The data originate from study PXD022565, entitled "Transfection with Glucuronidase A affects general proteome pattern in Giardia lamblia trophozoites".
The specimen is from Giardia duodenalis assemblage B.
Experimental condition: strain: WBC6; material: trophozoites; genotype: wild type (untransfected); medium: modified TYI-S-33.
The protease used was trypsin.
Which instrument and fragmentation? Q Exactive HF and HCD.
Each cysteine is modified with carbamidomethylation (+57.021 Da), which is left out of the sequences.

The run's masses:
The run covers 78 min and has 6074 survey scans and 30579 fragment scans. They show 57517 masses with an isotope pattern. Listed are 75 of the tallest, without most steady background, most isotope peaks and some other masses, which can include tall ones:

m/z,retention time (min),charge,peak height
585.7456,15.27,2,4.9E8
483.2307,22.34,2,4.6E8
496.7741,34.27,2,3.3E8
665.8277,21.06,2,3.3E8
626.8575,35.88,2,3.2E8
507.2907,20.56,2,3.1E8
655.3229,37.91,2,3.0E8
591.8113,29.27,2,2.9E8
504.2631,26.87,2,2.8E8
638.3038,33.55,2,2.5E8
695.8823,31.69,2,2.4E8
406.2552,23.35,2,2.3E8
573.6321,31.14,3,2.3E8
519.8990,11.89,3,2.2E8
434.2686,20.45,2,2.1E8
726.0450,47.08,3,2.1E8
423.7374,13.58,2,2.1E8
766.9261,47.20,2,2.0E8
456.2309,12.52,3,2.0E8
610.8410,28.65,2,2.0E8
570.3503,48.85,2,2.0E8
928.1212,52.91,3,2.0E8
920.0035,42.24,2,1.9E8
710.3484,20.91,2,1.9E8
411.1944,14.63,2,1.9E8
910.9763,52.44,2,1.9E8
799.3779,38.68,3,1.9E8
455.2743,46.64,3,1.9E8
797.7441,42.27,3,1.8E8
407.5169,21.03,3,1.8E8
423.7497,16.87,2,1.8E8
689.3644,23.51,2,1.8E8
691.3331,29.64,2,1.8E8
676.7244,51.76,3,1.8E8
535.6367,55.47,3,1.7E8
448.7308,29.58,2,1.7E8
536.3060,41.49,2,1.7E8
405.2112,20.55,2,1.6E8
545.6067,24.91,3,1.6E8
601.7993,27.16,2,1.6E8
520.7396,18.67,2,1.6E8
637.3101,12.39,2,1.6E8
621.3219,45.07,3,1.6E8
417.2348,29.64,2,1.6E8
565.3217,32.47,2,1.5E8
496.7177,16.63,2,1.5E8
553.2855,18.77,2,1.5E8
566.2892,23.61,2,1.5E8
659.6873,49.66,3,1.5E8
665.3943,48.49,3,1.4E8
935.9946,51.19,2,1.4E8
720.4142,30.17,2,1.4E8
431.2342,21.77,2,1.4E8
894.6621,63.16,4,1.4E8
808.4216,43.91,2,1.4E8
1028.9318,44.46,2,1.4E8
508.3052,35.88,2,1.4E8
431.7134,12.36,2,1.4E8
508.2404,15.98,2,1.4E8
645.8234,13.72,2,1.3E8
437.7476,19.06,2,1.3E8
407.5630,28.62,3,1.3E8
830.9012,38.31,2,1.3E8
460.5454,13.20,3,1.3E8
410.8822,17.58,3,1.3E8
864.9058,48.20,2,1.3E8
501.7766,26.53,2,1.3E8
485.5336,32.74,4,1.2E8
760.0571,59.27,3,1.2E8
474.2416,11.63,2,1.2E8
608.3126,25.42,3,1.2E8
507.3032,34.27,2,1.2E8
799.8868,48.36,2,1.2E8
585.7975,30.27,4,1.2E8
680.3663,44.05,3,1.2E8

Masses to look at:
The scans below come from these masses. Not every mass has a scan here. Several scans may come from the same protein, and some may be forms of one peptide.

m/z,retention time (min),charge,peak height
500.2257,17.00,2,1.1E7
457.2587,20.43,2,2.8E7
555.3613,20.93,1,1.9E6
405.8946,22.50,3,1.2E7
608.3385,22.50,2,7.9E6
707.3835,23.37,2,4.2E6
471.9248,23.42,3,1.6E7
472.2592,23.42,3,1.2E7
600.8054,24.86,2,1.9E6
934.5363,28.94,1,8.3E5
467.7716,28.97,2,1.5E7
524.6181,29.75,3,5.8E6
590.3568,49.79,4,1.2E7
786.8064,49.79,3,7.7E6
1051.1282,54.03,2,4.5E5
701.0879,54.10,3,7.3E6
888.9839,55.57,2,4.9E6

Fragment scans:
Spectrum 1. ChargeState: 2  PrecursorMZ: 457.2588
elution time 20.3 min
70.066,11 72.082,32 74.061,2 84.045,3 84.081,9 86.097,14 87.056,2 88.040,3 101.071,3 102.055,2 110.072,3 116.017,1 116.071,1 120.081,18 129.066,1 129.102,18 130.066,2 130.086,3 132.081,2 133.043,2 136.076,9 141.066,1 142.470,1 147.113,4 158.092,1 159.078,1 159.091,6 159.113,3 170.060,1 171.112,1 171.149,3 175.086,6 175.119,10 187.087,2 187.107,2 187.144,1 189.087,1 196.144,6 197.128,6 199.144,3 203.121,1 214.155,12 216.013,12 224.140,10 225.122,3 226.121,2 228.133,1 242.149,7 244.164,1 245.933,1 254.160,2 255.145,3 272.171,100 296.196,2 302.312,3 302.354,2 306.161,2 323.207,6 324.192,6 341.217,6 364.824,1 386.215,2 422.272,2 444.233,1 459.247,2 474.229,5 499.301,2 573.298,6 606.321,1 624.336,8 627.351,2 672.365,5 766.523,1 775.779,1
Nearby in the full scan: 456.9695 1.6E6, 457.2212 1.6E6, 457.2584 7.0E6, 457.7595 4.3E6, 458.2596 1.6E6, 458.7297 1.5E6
Ions assigned: 70.066 = imm(P) | 72.082 = imm(V) | 84.045 = imm(Q-17) | 86.097 = imm(L/I) | 88.040 = imm(D) | 101.071 = a1 | 158.092 = y1-17 | 159.113 = internal VS-28 | 171.149 = internal VV-28 | 175.119 = y1 | 187.107 = internal VS | 199.144 = internal VV | 214.155 = a2 | 224.140 = b2-18 | 225.122 = b2-17 | 242.149 = b2 | 254.160 = y2-18 | 255.145 = y2-17 | 272.171 = y2 | 323.207 = b3-18 | 324.192 = b3-17 | 341.217 = b3 | 422.272 = b4-18 | 474.229 = y4 | 573.298 = y5 | 624.336 = b6-18 | 672.365 = y6
Top candidate: QLVVSDPR
Posterior probability: 0.99
Not ruled out: none
Protein: SSU ribosomal protein S9P/S16 (QR46_0337, A0A132NZX8)

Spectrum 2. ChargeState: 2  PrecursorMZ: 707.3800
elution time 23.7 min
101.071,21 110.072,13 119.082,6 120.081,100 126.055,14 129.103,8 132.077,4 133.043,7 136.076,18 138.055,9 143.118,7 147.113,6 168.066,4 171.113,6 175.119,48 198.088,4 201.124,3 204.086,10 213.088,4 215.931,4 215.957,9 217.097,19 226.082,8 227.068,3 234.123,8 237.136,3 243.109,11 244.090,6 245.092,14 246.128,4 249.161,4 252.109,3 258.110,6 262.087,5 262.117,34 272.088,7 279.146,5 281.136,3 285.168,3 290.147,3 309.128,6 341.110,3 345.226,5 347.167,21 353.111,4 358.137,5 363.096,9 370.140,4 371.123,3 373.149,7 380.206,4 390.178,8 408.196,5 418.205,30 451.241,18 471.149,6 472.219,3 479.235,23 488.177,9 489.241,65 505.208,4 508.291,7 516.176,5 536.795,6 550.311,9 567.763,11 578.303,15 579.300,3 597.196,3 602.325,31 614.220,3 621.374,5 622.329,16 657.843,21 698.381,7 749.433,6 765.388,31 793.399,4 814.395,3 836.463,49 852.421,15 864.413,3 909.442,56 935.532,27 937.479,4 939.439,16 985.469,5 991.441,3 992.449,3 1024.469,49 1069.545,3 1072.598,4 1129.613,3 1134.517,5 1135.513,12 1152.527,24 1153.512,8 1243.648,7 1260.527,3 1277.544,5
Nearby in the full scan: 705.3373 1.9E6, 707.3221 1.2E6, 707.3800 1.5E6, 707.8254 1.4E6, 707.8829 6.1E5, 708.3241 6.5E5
Ions assigned: 101.071 = imm(Q) | 110.072 = imm(H) | 136.076 = imm(Y) | 143.118 = a2 | 171.113 = b2 | 175.119 = y1 | 243.109 = internal AGGG | 252.109 = internal GGH | 345.226 = y3 | 451.241 = a6 | 479.235 = b6 | 508.291 = y4 | 536.795 = y9^2 | 550.311 = a7 | 578.303 = b7 | 621.374 = y5 | 622.329 = y12^2 | 657.843 = y13^2 | 698.381 = prec-18^2 | 749.433 = y6 | 793.399 = b9 | 836.463 = y7 | 935.532 = y8 | 1069.545 = b11 | 1072.598 = y9 | 1129.613 = y10 | 1243.648 = y12
Top candidate: VAGGGHVSQIYAVR
Posterior probability: 0.90
Not ruled out: none
Protein: SSU ribosomal protein S9P/S16 (QR46_0337, A0A132NZX8)
Probably co-isolated: FNQDGSYIAAGDR, charge 2, m/z 707.32; its peaks: 262.117 = b2 | 290.147 = y2 | 347.167 = y3 | 390.178 = b3 | 418.205 = y4 | 489.241 = y5 | 505.208 = b4 | 602.325 = y6 | 765.388 = y7 | 852.421 = y8 | 909.442 = y9 | 1024.469 = y10 | 1152.527 = y11

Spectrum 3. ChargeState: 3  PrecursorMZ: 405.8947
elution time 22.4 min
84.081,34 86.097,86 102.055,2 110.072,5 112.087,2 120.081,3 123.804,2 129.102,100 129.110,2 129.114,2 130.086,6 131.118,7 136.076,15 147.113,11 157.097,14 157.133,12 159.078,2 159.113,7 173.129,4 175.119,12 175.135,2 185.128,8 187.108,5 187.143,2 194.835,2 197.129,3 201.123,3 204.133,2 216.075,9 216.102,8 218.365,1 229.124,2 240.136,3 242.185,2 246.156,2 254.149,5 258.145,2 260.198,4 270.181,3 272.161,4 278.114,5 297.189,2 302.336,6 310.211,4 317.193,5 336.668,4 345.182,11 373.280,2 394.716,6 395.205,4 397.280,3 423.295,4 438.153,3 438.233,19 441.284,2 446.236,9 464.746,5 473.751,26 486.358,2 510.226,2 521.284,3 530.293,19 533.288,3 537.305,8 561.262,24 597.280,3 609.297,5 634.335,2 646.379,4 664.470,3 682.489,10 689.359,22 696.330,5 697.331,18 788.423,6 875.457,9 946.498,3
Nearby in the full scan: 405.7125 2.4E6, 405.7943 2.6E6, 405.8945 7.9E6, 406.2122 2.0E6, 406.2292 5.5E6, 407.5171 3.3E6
Ions assigned: 84.081 = imm(K-17) | 86.097 = imm(L/I) | 102.055 = imm(E) | 112.087 = imm(R-17) | 129.102 = a2 | 129.114 = imm(R) | 157.097 = b2 | 157.133 = internal LA-28 | 159.078 = internal AS | 159.113 = internal SV-28 | 175.119 = y1 | 185.128 = internal LA | 187.108 = internal SV | 240.136 = internal ASV-18 | 242.185 = a3 | 246.156 = y2 | 254.149 = internal LAS-18 | 258.145 = internal ASV | 270.181 = b3 | 272.161 = internal LAS | 317.193 = y3 | 336.668 = y6-17^2 | 345.182 = y6^2 | 394.716 = y7^2 | 438.233 = y8^2 | 446.236 = y4 | 464.746 = y9-18^2 | 473.751 = y9^2 | 521.284 = b11^2 | 530.293 = y10^2 | 561.262 = y5 | 689.359 = y6 | 788.423 = y7 | 875.457 = y8 | 946.498 = y9
Top candidate: GVLASVKDEAAR
Posterior probability: 0.99
Not ruled out: none
Protein: SSU ribosomal protein S9P/S16 (QR46_0337, A0A132NZX8)

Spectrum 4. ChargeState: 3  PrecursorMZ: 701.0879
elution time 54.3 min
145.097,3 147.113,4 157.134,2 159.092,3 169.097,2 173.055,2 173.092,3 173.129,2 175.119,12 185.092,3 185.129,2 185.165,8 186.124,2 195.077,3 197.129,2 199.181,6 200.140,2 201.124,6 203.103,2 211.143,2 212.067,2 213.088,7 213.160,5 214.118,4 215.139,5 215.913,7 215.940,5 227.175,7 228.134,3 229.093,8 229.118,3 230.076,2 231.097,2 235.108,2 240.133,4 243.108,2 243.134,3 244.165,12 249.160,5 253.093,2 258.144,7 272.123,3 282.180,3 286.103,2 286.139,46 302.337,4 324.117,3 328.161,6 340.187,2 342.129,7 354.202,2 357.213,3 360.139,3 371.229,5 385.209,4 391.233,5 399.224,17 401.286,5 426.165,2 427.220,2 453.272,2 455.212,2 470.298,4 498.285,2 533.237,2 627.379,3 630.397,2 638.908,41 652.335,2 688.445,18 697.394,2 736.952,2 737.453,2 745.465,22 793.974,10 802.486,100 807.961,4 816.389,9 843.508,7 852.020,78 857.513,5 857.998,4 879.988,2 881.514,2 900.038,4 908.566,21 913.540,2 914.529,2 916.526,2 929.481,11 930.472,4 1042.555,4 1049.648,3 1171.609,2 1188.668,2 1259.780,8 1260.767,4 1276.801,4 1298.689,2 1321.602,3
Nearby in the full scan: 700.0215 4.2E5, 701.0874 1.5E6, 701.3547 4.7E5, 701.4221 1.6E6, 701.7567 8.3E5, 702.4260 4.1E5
Ions assigned: 157.134 = internal LA-28 | 173.055 = b2 | 175.119 = y1 | 185.129 = internal LA | 185.165 = internal LV-28 | 186.124 = internal VN-28 | 197.129 = internal VP | 199.181 = internal IL-28 | 201.124 = internal DI-28 | 211.143 = internal PL | 213.160 = internal LV | 214.118 = internal VN | 215.139 = internal EI-28 | 227.175 = internal IL | 229.093 = internal NN | 229.118 = internal DI | 243.134 = internal EI | 258.144 = a3 | 282.180 = internal PLA | 286.139 = b3 | 328.161 = internal VNN | 340.187 = internal PEI | 371.229 = a4 | 399.224 = b4 | 401.286 = y3 | 453.272 = internal PEIL | 627.379 = y5 | 630.397 = y11-17^2 | 638.908 = y11^2 | 688.445 = y12^2 | 736.952 = y13-17^2 | 737.453 = y13-17^2+i | 745.465 = y13^2 | 793.974 = y14-17^2 | 802.486 = y14^2 | 843.508 = y15-17^2 | 852.020 = y15^2 | 908.566 = y16^2 | 1049.648 = y9-17 | 1259.780 = y11-17 | 1276.801 = y11
Top candidate: GDILVNNVPLALVRPEILR
Posterior probability: 0.99
Not ruled out: none
Protein: SSU ribosomal protein S9P/S16 (QR46_0337, A0A132NZX8)

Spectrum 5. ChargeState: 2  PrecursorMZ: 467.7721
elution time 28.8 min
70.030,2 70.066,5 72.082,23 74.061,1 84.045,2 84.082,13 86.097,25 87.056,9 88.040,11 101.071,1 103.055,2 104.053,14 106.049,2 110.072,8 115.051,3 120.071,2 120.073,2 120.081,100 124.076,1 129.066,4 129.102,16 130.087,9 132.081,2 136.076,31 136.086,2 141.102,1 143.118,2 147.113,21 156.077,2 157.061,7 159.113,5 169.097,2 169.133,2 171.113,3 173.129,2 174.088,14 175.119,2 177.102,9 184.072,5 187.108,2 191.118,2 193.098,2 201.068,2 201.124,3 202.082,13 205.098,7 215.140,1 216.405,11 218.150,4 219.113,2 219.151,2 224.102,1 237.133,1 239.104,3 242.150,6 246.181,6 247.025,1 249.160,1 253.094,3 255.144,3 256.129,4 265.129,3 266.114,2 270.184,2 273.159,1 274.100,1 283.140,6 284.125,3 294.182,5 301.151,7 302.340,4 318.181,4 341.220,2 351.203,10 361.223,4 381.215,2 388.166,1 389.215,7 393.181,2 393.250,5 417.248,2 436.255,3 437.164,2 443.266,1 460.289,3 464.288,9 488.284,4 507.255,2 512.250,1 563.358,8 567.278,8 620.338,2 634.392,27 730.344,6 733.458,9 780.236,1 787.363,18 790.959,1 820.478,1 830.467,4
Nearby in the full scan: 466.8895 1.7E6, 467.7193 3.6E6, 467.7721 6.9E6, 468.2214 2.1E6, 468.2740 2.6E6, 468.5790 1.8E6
Ions assigned: 72.082 = imm(V) | 84.082 = imm(K-17) | 87.056 = a1 | 120.081 = imm(F) | 129.102 = y1-18 | 130.087 = y1-17 | 143.118 = internal VA-28 | 147.113 = y1 | 159.113 = internal SV-28 | 169.097 = internal SV-18 | 171.113 = internal VA | 174.088 = a2 | 184.072 = b2-18 | 187.108 = internal SV | 191.118 = internal AF-28 | 202.082 = b2 | 219.113 = internal AF | 242.150 = internal AVA | 246.181 = y2 | 270.184 = internal VAV | 273.159 = a3 | 283.140 = b3-18 | 284.125 = b3-17 | 301.151 = b3 | 318.181 = internal VAF | 341.220 = internal VAVA | 389.215 = internal AVAF | 393.250 = y3 | 417.248 = internal VAFV | 464.288 = y4 | 563.358 = y5 | 634.392 = y6 | 733.458 = y7
Top candidate: NSVAVAFVK
Posterior probability: 0.99
Not ruled out: none
Protein: SSU ribosomal protein S9P/S16 (QR46_0337, A0A132NZX8)
Probably co-isolated: FGYTDGFK, charge 2, m/z 467.72; its peaks: 205.098 = b2 | 294.182 = y2 | 351.203 = y3 | 567.278 = y5 | 730.344 = y6 | 787.363 = y7

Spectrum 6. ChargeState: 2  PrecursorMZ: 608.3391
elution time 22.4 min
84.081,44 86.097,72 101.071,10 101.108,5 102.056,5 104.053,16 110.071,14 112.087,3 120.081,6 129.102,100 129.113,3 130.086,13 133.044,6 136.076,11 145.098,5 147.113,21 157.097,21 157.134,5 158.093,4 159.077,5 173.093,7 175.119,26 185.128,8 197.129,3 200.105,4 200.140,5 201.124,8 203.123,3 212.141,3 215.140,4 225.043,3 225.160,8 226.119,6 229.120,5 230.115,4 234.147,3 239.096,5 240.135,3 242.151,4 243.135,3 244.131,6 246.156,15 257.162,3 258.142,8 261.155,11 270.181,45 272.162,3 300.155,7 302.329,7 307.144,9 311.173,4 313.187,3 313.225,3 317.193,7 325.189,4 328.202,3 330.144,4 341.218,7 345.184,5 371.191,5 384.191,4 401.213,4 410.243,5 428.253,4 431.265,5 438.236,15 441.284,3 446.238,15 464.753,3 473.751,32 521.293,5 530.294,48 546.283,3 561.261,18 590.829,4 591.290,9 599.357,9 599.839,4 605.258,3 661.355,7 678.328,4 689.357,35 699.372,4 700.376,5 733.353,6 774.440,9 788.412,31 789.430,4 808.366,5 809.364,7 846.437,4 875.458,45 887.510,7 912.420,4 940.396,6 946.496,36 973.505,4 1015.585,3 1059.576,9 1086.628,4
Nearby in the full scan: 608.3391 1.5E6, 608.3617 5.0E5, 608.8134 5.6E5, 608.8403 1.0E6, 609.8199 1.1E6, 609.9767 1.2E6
Same neutral mass as scan 3, at another charge and at about the same time. The peaks in common include that scan's y5, y6, y6^2, y8, y8^2, y9, y9^2 and y10^2.
Ions assigned: 84.081 = imm(K-17) | 86.097 = imm(L/I) | 101.108 = imm(K) | 102.056 = imm(E) | 112.087 = imm(R-17) | 129.102 = a2 | 129.113 = imm(R) | 157.097 = b2 | 157.134 = internal LA-28 | 158.093 = y1-17 | 159.077 = internal AS | 175.119 = y1 | 185.128 = internal LA | 240.135 = internal ASV-18 | 244.131 = internal KD | 246.156 = y2 | 258.142 = internal ASV | 270.181 = b3 | 272.162 = internal LAS | 313.225 = a4 | 317.193 = y3 | 341.218 = b4 | 345.184 = y6^2 | 410.243 = b5-18 | 428.253 = b5 | 438.236 = y8^2 | 446.238 = y4 | 473.751 = y9^2 | 521.293 = y10-18^2 | 530.294 = y10^2 | 561.261 = y5 | 689.357 = y6 | 875.458 = y8 | 946.496 = y9 | 1059.576 = y10
Top candidate: GVLASVKDEAAR
Posterior probability: 0.99
Not ruled out: none
Protein: SSU ribosomal protein S9P/S16 (QR46_0337, A0A132NZX8)
Probably co-isolated: KAQILTEGLNK, charge 2, m/z 607.86; its peaks: 147.113 = y1 | 200.140 = b2 | 261.155 = y2 | 441.284 = b4 | 661.355 = y6 | 774.440 = y7 | 1015.585 = y9

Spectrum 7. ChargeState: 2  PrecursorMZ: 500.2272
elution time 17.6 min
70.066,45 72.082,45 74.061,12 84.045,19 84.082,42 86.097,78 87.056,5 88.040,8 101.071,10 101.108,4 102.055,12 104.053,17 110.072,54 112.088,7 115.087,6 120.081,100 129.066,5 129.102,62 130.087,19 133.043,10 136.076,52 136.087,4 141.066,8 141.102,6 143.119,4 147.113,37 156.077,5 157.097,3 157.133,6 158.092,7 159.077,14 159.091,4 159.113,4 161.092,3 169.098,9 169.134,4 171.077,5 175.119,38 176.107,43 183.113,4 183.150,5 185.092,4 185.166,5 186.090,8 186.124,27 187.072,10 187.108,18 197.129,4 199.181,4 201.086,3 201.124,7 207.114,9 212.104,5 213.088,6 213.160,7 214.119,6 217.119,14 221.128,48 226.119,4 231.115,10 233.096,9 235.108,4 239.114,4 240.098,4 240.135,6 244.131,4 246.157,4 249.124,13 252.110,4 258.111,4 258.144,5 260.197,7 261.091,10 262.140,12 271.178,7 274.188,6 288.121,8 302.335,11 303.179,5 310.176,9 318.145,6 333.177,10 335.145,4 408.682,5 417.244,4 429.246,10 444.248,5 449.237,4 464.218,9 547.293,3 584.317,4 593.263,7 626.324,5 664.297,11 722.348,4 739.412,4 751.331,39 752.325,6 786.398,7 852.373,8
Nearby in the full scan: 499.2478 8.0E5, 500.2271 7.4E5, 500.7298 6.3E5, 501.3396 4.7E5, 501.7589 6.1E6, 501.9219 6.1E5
Ions assigned: 74.061 = imm(T) | 84.045 = imm(E-18) | 84.082 = imm(K-17) | 88.040 = imm(D) | 101.108 = imm(K) | 102.055 = imm(E) | 104.053 = imm(M) | 120.081 = imm(F) | 129.102 = y1-18 | 130.087 = y1-17 | 147.113 = y1 | 221.128 = a2 | 231.115 = b2-18 | 244.131 = y2-18 | 249.124 = b2 | 262.140 = y2 | 288.121 = internal SAE | 318.145 = b3-18 | 333.177 = y3 | 464.218 = y4 | 593.263 = y5 | 664.297 = y6 | 751.331 = y7 | 852.373 = y8
Top candidate: FTSAEMADK
Posterior probability: 0.99
Not ruled out: none

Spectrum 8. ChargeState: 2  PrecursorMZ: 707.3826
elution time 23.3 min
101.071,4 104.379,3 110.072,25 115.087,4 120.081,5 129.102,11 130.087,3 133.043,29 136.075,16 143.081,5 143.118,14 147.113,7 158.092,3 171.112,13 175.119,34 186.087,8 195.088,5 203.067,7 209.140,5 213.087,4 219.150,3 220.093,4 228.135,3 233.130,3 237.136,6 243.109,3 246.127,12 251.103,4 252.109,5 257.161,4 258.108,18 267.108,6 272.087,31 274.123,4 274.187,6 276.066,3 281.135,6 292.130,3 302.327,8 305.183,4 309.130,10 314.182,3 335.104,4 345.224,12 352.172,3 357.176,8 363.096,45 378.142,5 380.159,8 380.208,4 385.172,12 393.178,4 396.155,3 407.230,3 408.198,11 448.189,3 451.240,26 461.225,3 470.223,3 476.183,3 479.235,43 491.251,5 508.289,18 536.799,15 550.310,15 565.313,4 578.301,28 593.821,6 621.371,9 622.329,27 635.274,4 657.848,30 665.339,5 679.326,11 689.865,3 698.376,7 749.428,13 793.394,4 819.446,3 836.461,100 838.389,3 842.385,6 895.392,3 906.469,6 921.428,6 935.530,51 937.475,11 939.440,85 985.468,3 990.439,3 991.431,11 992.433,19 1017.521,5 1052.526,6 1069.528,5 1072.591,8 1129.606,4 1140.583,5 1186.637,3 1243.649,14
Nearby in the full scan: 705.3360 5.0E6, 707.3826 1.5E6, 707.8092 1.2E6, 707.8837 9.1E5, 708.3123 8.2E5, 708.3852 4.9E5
The same precursor as scan 2 and at about the same time. The peaks in common include scan 2's y7, y8, y9, y9^2, y10, y12, y12^2 and y13^2.
Ions assigned: 101.071 = imm(Q) | 110.072 = imm(H) | 136.075 = imm(Y) | 143.118 = a2 | 158.092 = y1-17 | 171.112 = b2 | 175.119 = y1 | 186.087 = internal AGG | 195.088 = internal GH | 209.140 = internal HV-28 | 228.135 = b3 | 237.136 = internal HV | 243.109 = internal AGGG | 252.109 = internal GGH | 257.161 = y2-17 | 274.187 = y2 | 309.130 = internal GGGH | 345.224 = y3 | 451.240 = a6 | 461.225 = b6-18 | 479.235 = b6 | 508.289 = y4 | 536.799 = y9^2 | 550.310 = a7 | 565.313 = y10^2 | 578.301 = b7 | 593.821 = y11^2 | 621.371 = y5 | 622.329 = y12^2 | 657.848 = y13^2 | 665.339 = b8 | 698.376 = prec-18^2 | 749.428 = y6 | 793.394 = b9 | 819.446 = y7-17 | 836.461 = y7 | 906.469 = b10 | 935.530 = y8 | 1052.526 = b11-17 | 1069.528 = b11 | 1072.591 = y9 | 1129.606 = y10 | 1140.583 = b12 | 1186.637 = y11 | 1243.649 = y12
Top candidate: VAGGGHVSQIYAVR
Posterior probability: 0.99
Not ruled out: none
Protein: SSU ribosomal protein S9P/S16 (QR46_0337, A0A132NZX8)
Probably co-isolated: SDCLPYTSGETGK, charge 2, m/z 707.81; its peaks: 147.113 = y1 | 203.067 = b2 | 305.183 = y3 | 363.096 = b3 | 476.183 = b4 | 679.326 = y7 | 842.385 = y8 | 939.440 = y9

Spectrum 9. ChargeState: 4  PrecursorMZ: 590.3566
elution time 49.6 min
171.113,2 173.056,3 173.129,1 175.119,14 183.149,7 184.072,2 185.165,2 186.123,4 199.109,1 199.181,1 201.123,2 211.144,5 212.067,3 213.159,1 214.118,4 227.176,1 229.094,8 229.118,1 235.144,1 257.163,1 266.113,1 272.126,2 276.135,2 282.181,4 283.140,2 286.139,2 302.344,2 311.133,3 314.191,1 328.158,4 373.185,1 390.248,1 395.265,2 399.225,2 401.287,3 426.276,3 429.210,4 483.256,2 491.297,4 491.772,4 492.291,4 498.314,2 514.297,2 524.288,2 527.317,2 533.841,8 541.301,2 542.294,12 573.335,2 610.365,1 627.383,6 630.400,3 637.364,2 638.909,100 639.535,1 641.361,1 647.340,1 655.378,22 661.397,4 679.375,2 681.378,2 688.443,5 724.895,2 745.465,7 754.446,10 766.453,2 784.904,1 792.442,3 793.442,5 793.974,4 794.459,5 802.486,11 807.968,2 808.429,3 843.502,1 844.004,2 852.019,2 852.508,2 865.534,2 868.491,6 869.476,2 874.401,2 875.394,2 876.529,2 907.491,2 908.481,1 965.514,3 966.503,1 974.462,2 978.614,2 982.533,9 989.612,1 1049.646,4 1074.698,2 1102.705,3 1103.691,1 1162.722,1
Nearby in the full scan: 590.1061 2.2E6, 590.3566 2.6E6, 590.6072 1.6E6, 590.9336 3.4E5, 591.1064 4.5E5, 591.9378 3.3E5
Ions assigned: 173.056 = internal GD | 175.119 = y1 | 183.149 = internal PL-28 | 185.165 = internal LV-28 | 186.123 = internal GK | 199.181 = internal IL-28 | 201.123 = internal DI-28 | 211.144 = internal PL | 213.159 = internal LV | 214.118 = internal VN | 227.176 = internal IL | 229.094 = internal NN | 229.118 = internal DI | 257.163 = b3 | 282.181 = internal PLA | 286.139 = internal GDI | 314.191 = y5^2 | 395.265 = internal PLAL | 399.225 = internal GDIL | 401.287 = y3 | 426.276 = y11^3 | 429.210 = b5 | 483.256 = b10-17^2 | 491.772 = b10^2 | 514.297 = a6 | 524.288 = b6-18 | 533.841 = y9^2 | 541.301 = b11^2 | 542.294 = b6 | 627.383 = y5 | 630.400 = y11-17^2 | 637.364 = b7-18 | 638.909 = y11^2 | 655.378 = b7 | 688.443 = y12^2 | 745.465 = y13^2 | 754.446 = b8 | 766.453 = y6-17 | 793.974 = y14-17^2 | 802.486 = y14^2 | 843.502 = y15-17^2 | 844.004 = y15-17^2+i | 852.019 = y15^2 | 865.534 = y7-17 | 868.491 = b9 | 965.514 = b10-17 | 978.614 = y8-17 | 982.533 = b10 | 1049.646 = y9-17 | 1162.722 = y10-17
Top candidate: AGKGDILVNNVPLALVRPEILR picked at isotope +1
Posterior probability: 0.99
Not ruled out: none
Protein: SSU ribosomal protein S9P/S16 (QR46_0337, A0A132NZX8)

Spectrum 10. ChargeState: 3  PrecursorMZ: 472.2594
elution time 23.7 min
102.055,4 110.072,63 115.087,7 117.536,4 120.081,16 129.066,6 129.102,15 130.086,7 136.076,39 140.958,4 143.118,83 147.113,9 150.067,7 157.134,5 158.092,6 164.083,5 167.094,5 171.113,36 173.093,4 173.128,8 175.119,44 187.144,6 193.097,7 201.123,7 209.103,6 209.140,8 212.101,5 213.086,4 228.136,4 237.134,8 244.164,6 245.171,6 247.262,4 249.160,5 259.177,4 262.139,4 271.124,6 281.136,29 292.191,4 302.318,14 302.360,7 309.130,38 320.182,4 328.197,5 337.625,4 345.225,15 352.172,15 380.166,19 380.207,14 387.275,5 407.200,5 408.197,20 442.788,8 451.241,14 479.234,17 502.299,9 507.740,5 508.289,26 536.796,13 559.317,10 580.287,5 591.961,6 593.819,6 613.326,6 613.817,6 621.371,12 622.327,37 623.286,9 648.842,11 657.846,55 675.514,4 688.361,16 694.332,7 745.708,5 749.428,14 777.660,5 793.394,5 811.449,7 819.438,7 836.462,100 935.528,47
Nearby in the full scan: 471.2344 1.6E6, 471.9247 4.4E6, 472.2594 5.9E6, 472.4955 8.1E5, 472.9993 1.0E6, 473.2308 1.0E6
Ions assigned: 110.072 = imm(H) | 129.066 = internal AG | 136.076 = imm(Y) | 143.118 = a2 | 158.092 = y1-17 | 171.113 = b2 | 175.119 = y1 | 209.140 = internal HV-28 | 228.136 = b3 | 237.134 = internal HV | 309.130 = internal GGGH | 328.197 = y3-17 | 345.225 = y3 | 451.241 = a6 | 479.234 = b6 | 508.289 = y4 | 536.796 = y9^2 | 593.819 = y11^2 | 613.326 = y12-18^2 | 613.817 = y12-17^2 | 621.371 = y5 | 622.327 = y12^2 | 648.842 = y13-18^2 | 657.846 = y13^2 | 749.428 = y6 | 793.394 = b9 | 819.438 = y7-17 | 836.462 = y7 | 935.528 = y8
Top candidate: VAGGGHVSQIYAVR picked at isotope +1
Posterior probability: 0.99
Not ruled out: none
Protein: SSU ribosomal protein S9P/S16 (QR46_0337, A0A132NZX8)

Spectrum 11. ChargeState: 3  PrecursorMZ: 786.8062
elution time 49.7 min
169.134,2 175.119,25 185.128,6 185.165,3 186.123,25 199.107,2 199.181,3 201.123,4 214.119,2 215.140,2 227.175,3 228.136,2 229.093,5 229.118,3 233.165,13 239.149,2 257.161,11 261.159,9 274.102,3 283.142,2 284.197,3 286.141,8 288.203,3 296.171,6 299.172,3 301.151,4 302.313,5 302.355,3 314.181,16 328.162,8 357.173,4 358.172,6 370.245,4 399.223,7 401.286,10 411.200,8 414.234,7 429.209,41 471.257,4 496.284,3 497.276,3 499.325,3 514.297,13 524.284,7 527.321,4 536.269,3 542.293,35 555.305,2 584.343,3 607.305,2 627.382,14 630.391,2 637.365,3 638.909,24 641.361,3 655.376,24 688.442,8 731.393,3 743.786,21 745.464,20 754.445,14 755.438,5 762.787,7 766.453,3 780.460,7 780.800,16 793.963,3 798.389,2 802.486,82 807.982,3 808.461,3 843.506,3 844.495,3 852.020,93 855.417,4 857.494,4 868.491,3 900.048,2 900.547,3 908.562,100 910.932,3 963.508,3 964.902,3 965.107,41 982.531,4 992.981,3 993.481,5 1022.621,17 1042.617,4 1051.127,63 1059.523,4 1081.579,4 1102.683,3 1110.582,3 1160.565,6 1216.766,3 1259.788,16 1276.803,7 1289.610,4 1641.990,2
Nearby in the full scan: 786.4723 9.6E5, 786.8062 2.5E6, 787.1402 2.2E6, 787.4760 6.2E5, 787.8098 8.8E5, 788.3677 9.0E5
Ions assigned: 175.119 = y1 | 185.128 = internal LA | 186.123 = internal GK | 199.181 = internal IL-28 | 201.123 = internal DI-28 | 214.119 = internal VN | 227.175 = internal IL | 229.093 = internal NN | 229.118 = internal DI | 239.149 = b3-18 | 257.161 = b3 | 284.197 = internal ALV | 286.141 = internal GDI | 288.203 = y2 | 296.171 = b4-18 | 301.151 = internal KGD | 314.181 = b4 | 328.162 = internal VNN | 358.172 = internal GKGD | 399.223 = internal GDIL | 401.286 = y3 | 411.200 = b5-18 | 414.234 = internal KGDI | 429.209 = b5 | 496.284 = internal RPEI | 514.297 = a6 | 524.284 = b6-18 | 542.293 = b6 | 627.382 = y5 | 630.391 = y11-17^2 | 637.365 = b7-18 | 638.909 = y11^2 | 655.376 = b7 | 688.442 = y12^2 | 743.786 = y20^3 | 745.464 = y13^2 | 754.445 = b8 | 762.787 = y21^3 | 766.453 = y6-17 | 780.800 = prec-17^3 | 802.486 = y14^2 | 843.506 = y15-17^2 | 852.020 = y15^2 | 868.491 = b9 | 900.048 = y16-17^2 | 900.547 = y16-17^2+i | 908.562 = y16^2 | 965.107 = y17^2 | 982.531 = b10 | 1022.621 = y18^2 | 1042.617 = y19-17^2 | 1051.127 = y19^2 | 1259.788 = y11-17 | 1276.803 = y11
Top candidate: AGKGDILVNNVPLALVRPEILR picked at isotope +1
Posterior probability: 0.99
Not ruled out: none
Protein: SSU ribosomal protein S9P/S16 (QR46_0337, A0A132NZX8)

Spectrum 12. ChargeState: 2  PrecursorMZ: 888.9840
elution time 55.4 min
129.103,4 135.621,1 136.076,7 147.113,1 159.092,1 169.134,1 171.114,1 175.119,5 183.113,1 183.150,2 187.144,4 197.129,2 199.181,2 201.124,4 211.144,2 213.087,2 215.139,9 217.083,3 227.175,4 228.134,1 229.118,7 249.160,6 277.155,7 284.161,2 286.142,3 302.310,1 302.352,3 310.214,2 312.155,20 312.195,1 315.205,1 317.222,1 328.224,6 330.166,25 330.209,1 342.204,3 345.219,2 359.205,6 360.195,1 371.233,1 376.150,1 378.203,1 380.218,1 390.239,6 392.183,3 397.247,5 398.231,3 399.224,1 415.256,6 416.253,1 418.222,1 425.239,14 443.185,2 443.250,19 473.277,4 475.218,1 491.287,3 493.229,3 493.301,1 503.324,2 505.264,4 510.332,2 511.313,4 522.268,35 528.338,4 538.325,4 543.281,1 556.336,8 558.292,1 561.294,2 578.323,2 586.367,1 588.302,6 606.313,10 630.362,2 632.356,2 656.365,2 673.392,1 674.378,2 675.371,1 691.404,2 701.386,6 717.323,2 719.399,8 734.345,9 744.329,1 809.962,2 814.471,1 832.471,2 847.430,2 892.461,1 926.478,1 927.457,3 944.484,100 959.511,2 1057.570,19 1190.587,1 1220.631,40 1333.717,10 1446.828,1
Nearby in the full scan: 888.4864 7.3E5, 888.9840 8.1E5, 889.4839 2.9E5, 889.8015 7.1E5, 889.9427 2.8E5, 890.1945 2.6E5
Ions assigned: no assignments
Top candidate: no confident match

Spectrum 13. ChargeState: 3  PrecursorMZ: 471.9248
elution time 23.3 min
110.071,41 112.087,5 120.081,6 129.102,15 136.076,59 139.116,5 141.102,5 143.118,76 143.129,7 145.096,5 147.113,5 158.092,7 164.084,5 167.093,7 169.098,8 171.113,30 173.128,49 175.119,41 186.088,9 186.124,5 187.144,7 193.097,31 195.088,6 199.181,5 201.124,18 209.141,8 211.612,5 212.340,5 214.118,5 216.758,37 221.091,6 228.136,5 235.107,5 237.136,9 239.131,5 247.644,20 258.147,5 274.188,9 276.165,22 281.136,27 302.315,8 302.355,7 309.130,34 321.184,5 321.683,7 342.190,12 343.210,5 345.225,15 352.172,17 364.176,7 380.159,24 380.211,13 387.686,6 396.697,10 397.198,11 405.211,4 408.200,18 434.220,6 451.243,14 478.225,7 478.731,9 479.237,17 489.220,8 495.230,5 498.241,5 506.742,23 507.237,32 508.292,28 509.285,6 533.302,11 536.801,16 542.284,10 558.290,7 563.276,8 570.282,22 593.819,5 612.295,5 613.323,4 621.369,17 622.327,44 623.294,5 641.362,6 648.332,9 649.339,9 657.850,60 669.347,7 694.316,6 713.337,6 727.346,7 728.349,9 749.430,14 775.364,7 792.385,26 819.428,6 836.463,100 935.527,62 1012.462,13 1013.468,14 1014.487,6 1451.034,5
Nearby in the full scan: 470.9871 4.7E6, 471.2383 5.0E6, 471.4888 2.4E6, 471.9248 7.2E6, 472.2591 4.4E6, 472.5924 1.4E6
Same neutral mass as scan 8, in a different charge state and at about the same time. Recurring here: scan 8's y5, y6, y7, y8, y9^2, y11^2, y12^2 and y13^2.
Ions assigned: 110.071 = imm(H) | 112.087 = imm(R-17) | 136.076 = imm(Y) | 143.118 = a2 | 158.092 = y1-17 | 167.093 = internal GH-28 | 171.113 = b2 | 175.119 = y1 | 186.088 = internal AGG | 195.088 = internal GH | 209.141 = internal HV-28 | 228.136 = b3 | 235.107 = internal YA | 237.136 = internal HV | 274.188 = y2 | 309.130 = internal GGGH | 345.225 = y3 | 397.198 = b9^2 | 405.211 = internal QIY | 451.243 = a6 | 479.237 = b6 | 508.292 = y4 | 536.801 = y9^2 | 593.819 = y11^2 | 613.323 = y12-18^2 | 621.369 = y5 | 622.327 = y12^2 | 649.339 = y13-17^2 | 657.850 = y13^2 | 749.430 = y6 | 819.428 = y7-17 | 836.463 = y7 | 935.527 = y8
Top candidate: VAGGGHVSQIYAVR
Posterior probability: 0.99
Not ruled out: none
Protein: SSU ribosomal protein S9P/S16 (QR46_0337, A0A132NZX8)

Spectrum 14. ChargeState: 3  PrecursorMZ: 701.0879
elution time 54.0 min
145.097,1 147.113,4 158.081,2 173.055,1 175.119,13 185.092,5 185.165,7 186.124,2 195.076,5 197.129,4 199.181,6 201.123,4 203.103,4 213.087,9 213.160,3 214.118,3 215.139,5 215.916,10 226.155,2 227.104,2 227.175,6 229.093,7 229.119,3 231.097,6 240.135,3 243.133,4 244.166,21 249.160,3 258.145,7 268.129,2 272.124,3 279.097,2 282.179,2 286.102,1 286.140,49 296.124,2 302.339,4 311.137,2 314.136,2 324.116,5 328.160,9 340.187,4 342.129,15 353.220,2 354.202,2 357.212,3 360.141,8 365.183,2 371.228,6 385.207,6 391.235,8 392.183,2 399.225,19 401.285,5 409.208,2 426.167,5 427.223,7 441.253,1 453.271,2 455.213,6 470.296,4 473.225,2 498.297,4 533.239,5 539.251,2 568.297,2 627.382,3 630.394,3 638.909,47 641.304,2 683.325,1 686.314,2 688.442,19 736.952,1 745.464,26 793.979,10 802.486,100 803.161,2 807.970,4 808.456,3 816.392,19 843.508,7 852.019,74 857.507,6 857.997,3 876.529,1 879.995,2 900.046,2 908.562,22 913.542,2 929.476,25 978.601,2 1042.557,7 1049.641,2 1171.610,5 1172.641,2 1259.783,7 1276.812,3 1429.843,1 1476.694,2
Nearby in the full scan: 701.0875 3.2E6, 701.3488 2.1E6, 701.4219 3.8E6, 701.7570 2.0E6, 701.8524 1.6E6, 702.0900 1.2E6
Same precursor as scan 4 and at about the same time. Shared peaks include that scan's y5, y11, y11^2, y12^2, y13^2, y14^2, y15^2 and y16^2.
Ions assigned: 173.055 = b2 | 175.119 = y1 | 185.165 = internal LV-28 | 186.124 = internal VN-28 | 197.129 = internal VP | 199.181 = internal IL-28 | 201.123 = internal DI-28 | 213.160 = internal LV | 214.118 = internal VN | 215.139 = internal EI-28 | 227.104 = internal PE | 227.175 = internal IL | 229.093 = internal NN | 229.119 = internal DI | 243.133 = internal EI | 258.145 = a3 | 268.129 = b3-18 | 282.179 = internal PLA | 286.140 = b3 | 328.160 = internal VNN | 340.187 = internal PEI | 371.228 = a4 | 399.225 = b4 | 401.285 = y3 | 453.271 = internal PEIL | 470.296 = a5 | 498.297 = b5 | 627.382 = y5 | 630.394 = y11-17^2 | 638.909 = y11^2 | 688.442 = y12^2 | 736.952 = y13-17^2 | 745.464 = y13^2 | 793.979 = y14-17^2 | 802.486 = y14^2 | 843.508 = y15-17^2 | 852.019 = y15^2 | 900.046 = y16-17^2 | 908.562 = y16^2 | 978.601 = y8-17 | 1049.641 = y9-17 | 1259.783 = y11-17 | 1276.812 = y11
Top candidate: GDILVNNVPLALVRPEILR
Posterior probability: 0.99
Not ruled out: none
Protein: SSU ribosomal protein S9P/S16 (QR46_0337, A0A132NZX8)
Probably co-isolated: ETEIIDYFFPK, charge 2, m/z 701.35; its peaks: 147.113 = y1 | 231.097 = b2 | 244.166 = y2 | 360.141 = b3 | 391.235 = y3 | 473.225 = b4 | 816.392 = y6 | 929.476 = y7 | 1042.557 = y8 | 1171.610 = y9

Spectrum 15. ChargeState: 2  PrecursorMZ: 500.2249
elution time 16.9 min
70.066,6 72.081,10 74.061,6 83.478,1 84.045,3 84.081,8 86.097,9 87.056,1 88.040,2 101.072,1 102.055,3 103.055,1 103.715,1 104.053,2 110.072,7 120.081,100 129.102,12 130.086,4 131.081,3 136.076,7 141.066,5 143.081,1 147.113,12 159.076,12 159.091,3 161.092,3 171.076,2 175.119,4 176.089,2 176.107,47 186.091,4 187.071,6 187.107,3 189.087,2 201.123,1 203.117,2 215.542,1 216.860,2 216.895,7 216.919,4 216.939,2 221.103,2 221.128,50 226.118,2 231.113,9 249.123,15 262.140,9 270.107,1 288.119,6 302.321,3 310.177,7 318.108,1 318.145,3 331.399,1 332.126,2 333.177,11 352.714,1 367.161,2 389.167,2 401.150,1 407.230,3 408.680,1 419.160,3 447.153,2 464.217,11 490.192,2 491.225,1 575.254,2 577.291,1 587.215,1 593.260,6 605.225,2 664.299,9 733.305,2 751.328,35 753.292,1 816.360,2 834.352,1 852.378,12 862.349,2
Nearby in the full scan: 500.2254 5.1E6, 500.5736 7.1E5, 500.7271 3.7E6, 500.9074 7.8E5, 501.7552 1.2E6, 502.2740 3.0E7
Same precursor as scan 7. The peaks in common include that scan's y1, y2, y3, y4, y5, y6, y7 and y8.
Ions assigned: 74.061 = imm(T) | 84.045 = imm(E-18) | 84.081 = imm(K-17) | 88.040 = imm(D) | 102.055 = imm(E) | 104.053 = imm(M) | 120.081 = imm(F) | 129.102 = y1-18 | 130.086 = y1-17 | 131.081 = internal SA-28 | 141.066 = internal SA-18 | 147.113 = y1 | 159.076 = internal SA | 161.092 = internal TS-28 | 171.076 = internal TS-18 | 187.071 = internal AD | 189.087 = internal TS | 221.128 = a2 | 231.113 = b2-18 | 249.123 = b2 | 262.140 = y2 | 270.107 = internal SAE-18 | 288.119 = internal SAE | 318.145 = b3-18 | 332.126 = internal AEM | 333.177 = y3 | 367.161 = y7-18^2 | 389.167 = internal TSAE | 419.160 = internal SAEM | 447.153 = internal EMAD | 464.217 = y4 | 491.225 = prec-18^2 | 575.254 = y5-18 | 593.260 = y5 | 664.299 = y6 | 751.328 = y7 | 852.378 = y8
Top candidate: FTSAEMADK
Posterior probability: 0.99
Not ruled out: none

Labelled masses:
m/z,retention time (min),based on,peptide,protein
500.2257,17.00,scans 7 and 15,FTSAEMADK,-
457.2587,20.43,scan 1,QLVVSDPR,SSU ribosomal protein S9P/S16 (A0A132NZX8)
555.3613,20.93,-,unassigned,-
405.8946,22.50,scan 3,GVLASVKDEAAR,SSU ribosomal protein S9P/S16 (A0A132NZX8)
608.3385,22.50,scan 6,GVLASVKDEAAR,SSU ribosomal protein S9P/S16 (A0A132NZX8)
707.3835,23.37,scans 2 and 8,VAGGGHVSQIYAVR,SSU ribosomal protein S9P/S16 (A0A132NZX8)
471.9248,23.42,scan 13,VAGGGHVSQIYAVR,SSU ribosomal protein S9P/S16 (A0A132NZX8)
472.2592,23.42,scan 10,VAGGGHVSQIYAVR picked at isotope +1,SSU ribosomal protein S9P/S16 (A0A132NZX8)
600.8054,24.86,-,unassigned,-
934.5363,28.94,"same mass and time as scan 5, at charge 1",NSVAVAFVK,SSU ribosomal protein S9P/S16 (A0A132NZX8)
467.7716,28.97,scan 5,NSVAVAFVK,SSU ribosomal protein S9P/S16 (A0A132NZX8)
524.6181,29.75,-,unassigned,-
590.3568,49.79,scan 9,AGKGDILVNNVPLALVRPEILR picked at isotope +1,SSU ribosomal protein S9P/S16 (A0A132NZX8)
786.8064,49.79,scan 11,AGKGDILVNNVPLALVRPEILR picked at isotope +1,SSU ribosomal protein S9P/S16 (A0A132NZX8)
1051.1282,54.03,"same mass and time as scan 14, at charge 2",GDILVNNVPLALVRPEILR,SSU ribosomal protein S9P/S16 (A0A132NZX8)
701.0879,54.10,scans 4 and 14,GDILVNNVPLALVRPEILR,SSU ribosomal protein S9P/S16 (A0A132NZX8)
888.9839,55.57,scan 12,unassigned,-

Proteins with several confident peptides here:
- Scans 1, 2, 3, 4, 5, 6, 8, 9, 10, 11, 13 and 14: 6 peptides of SSU ribosomal protein S9P/S16 (QR46_0337, A0A132NZX8). These scans cover residues 74-104, 128-141, 147-158 and 171-178 of its 199 residues.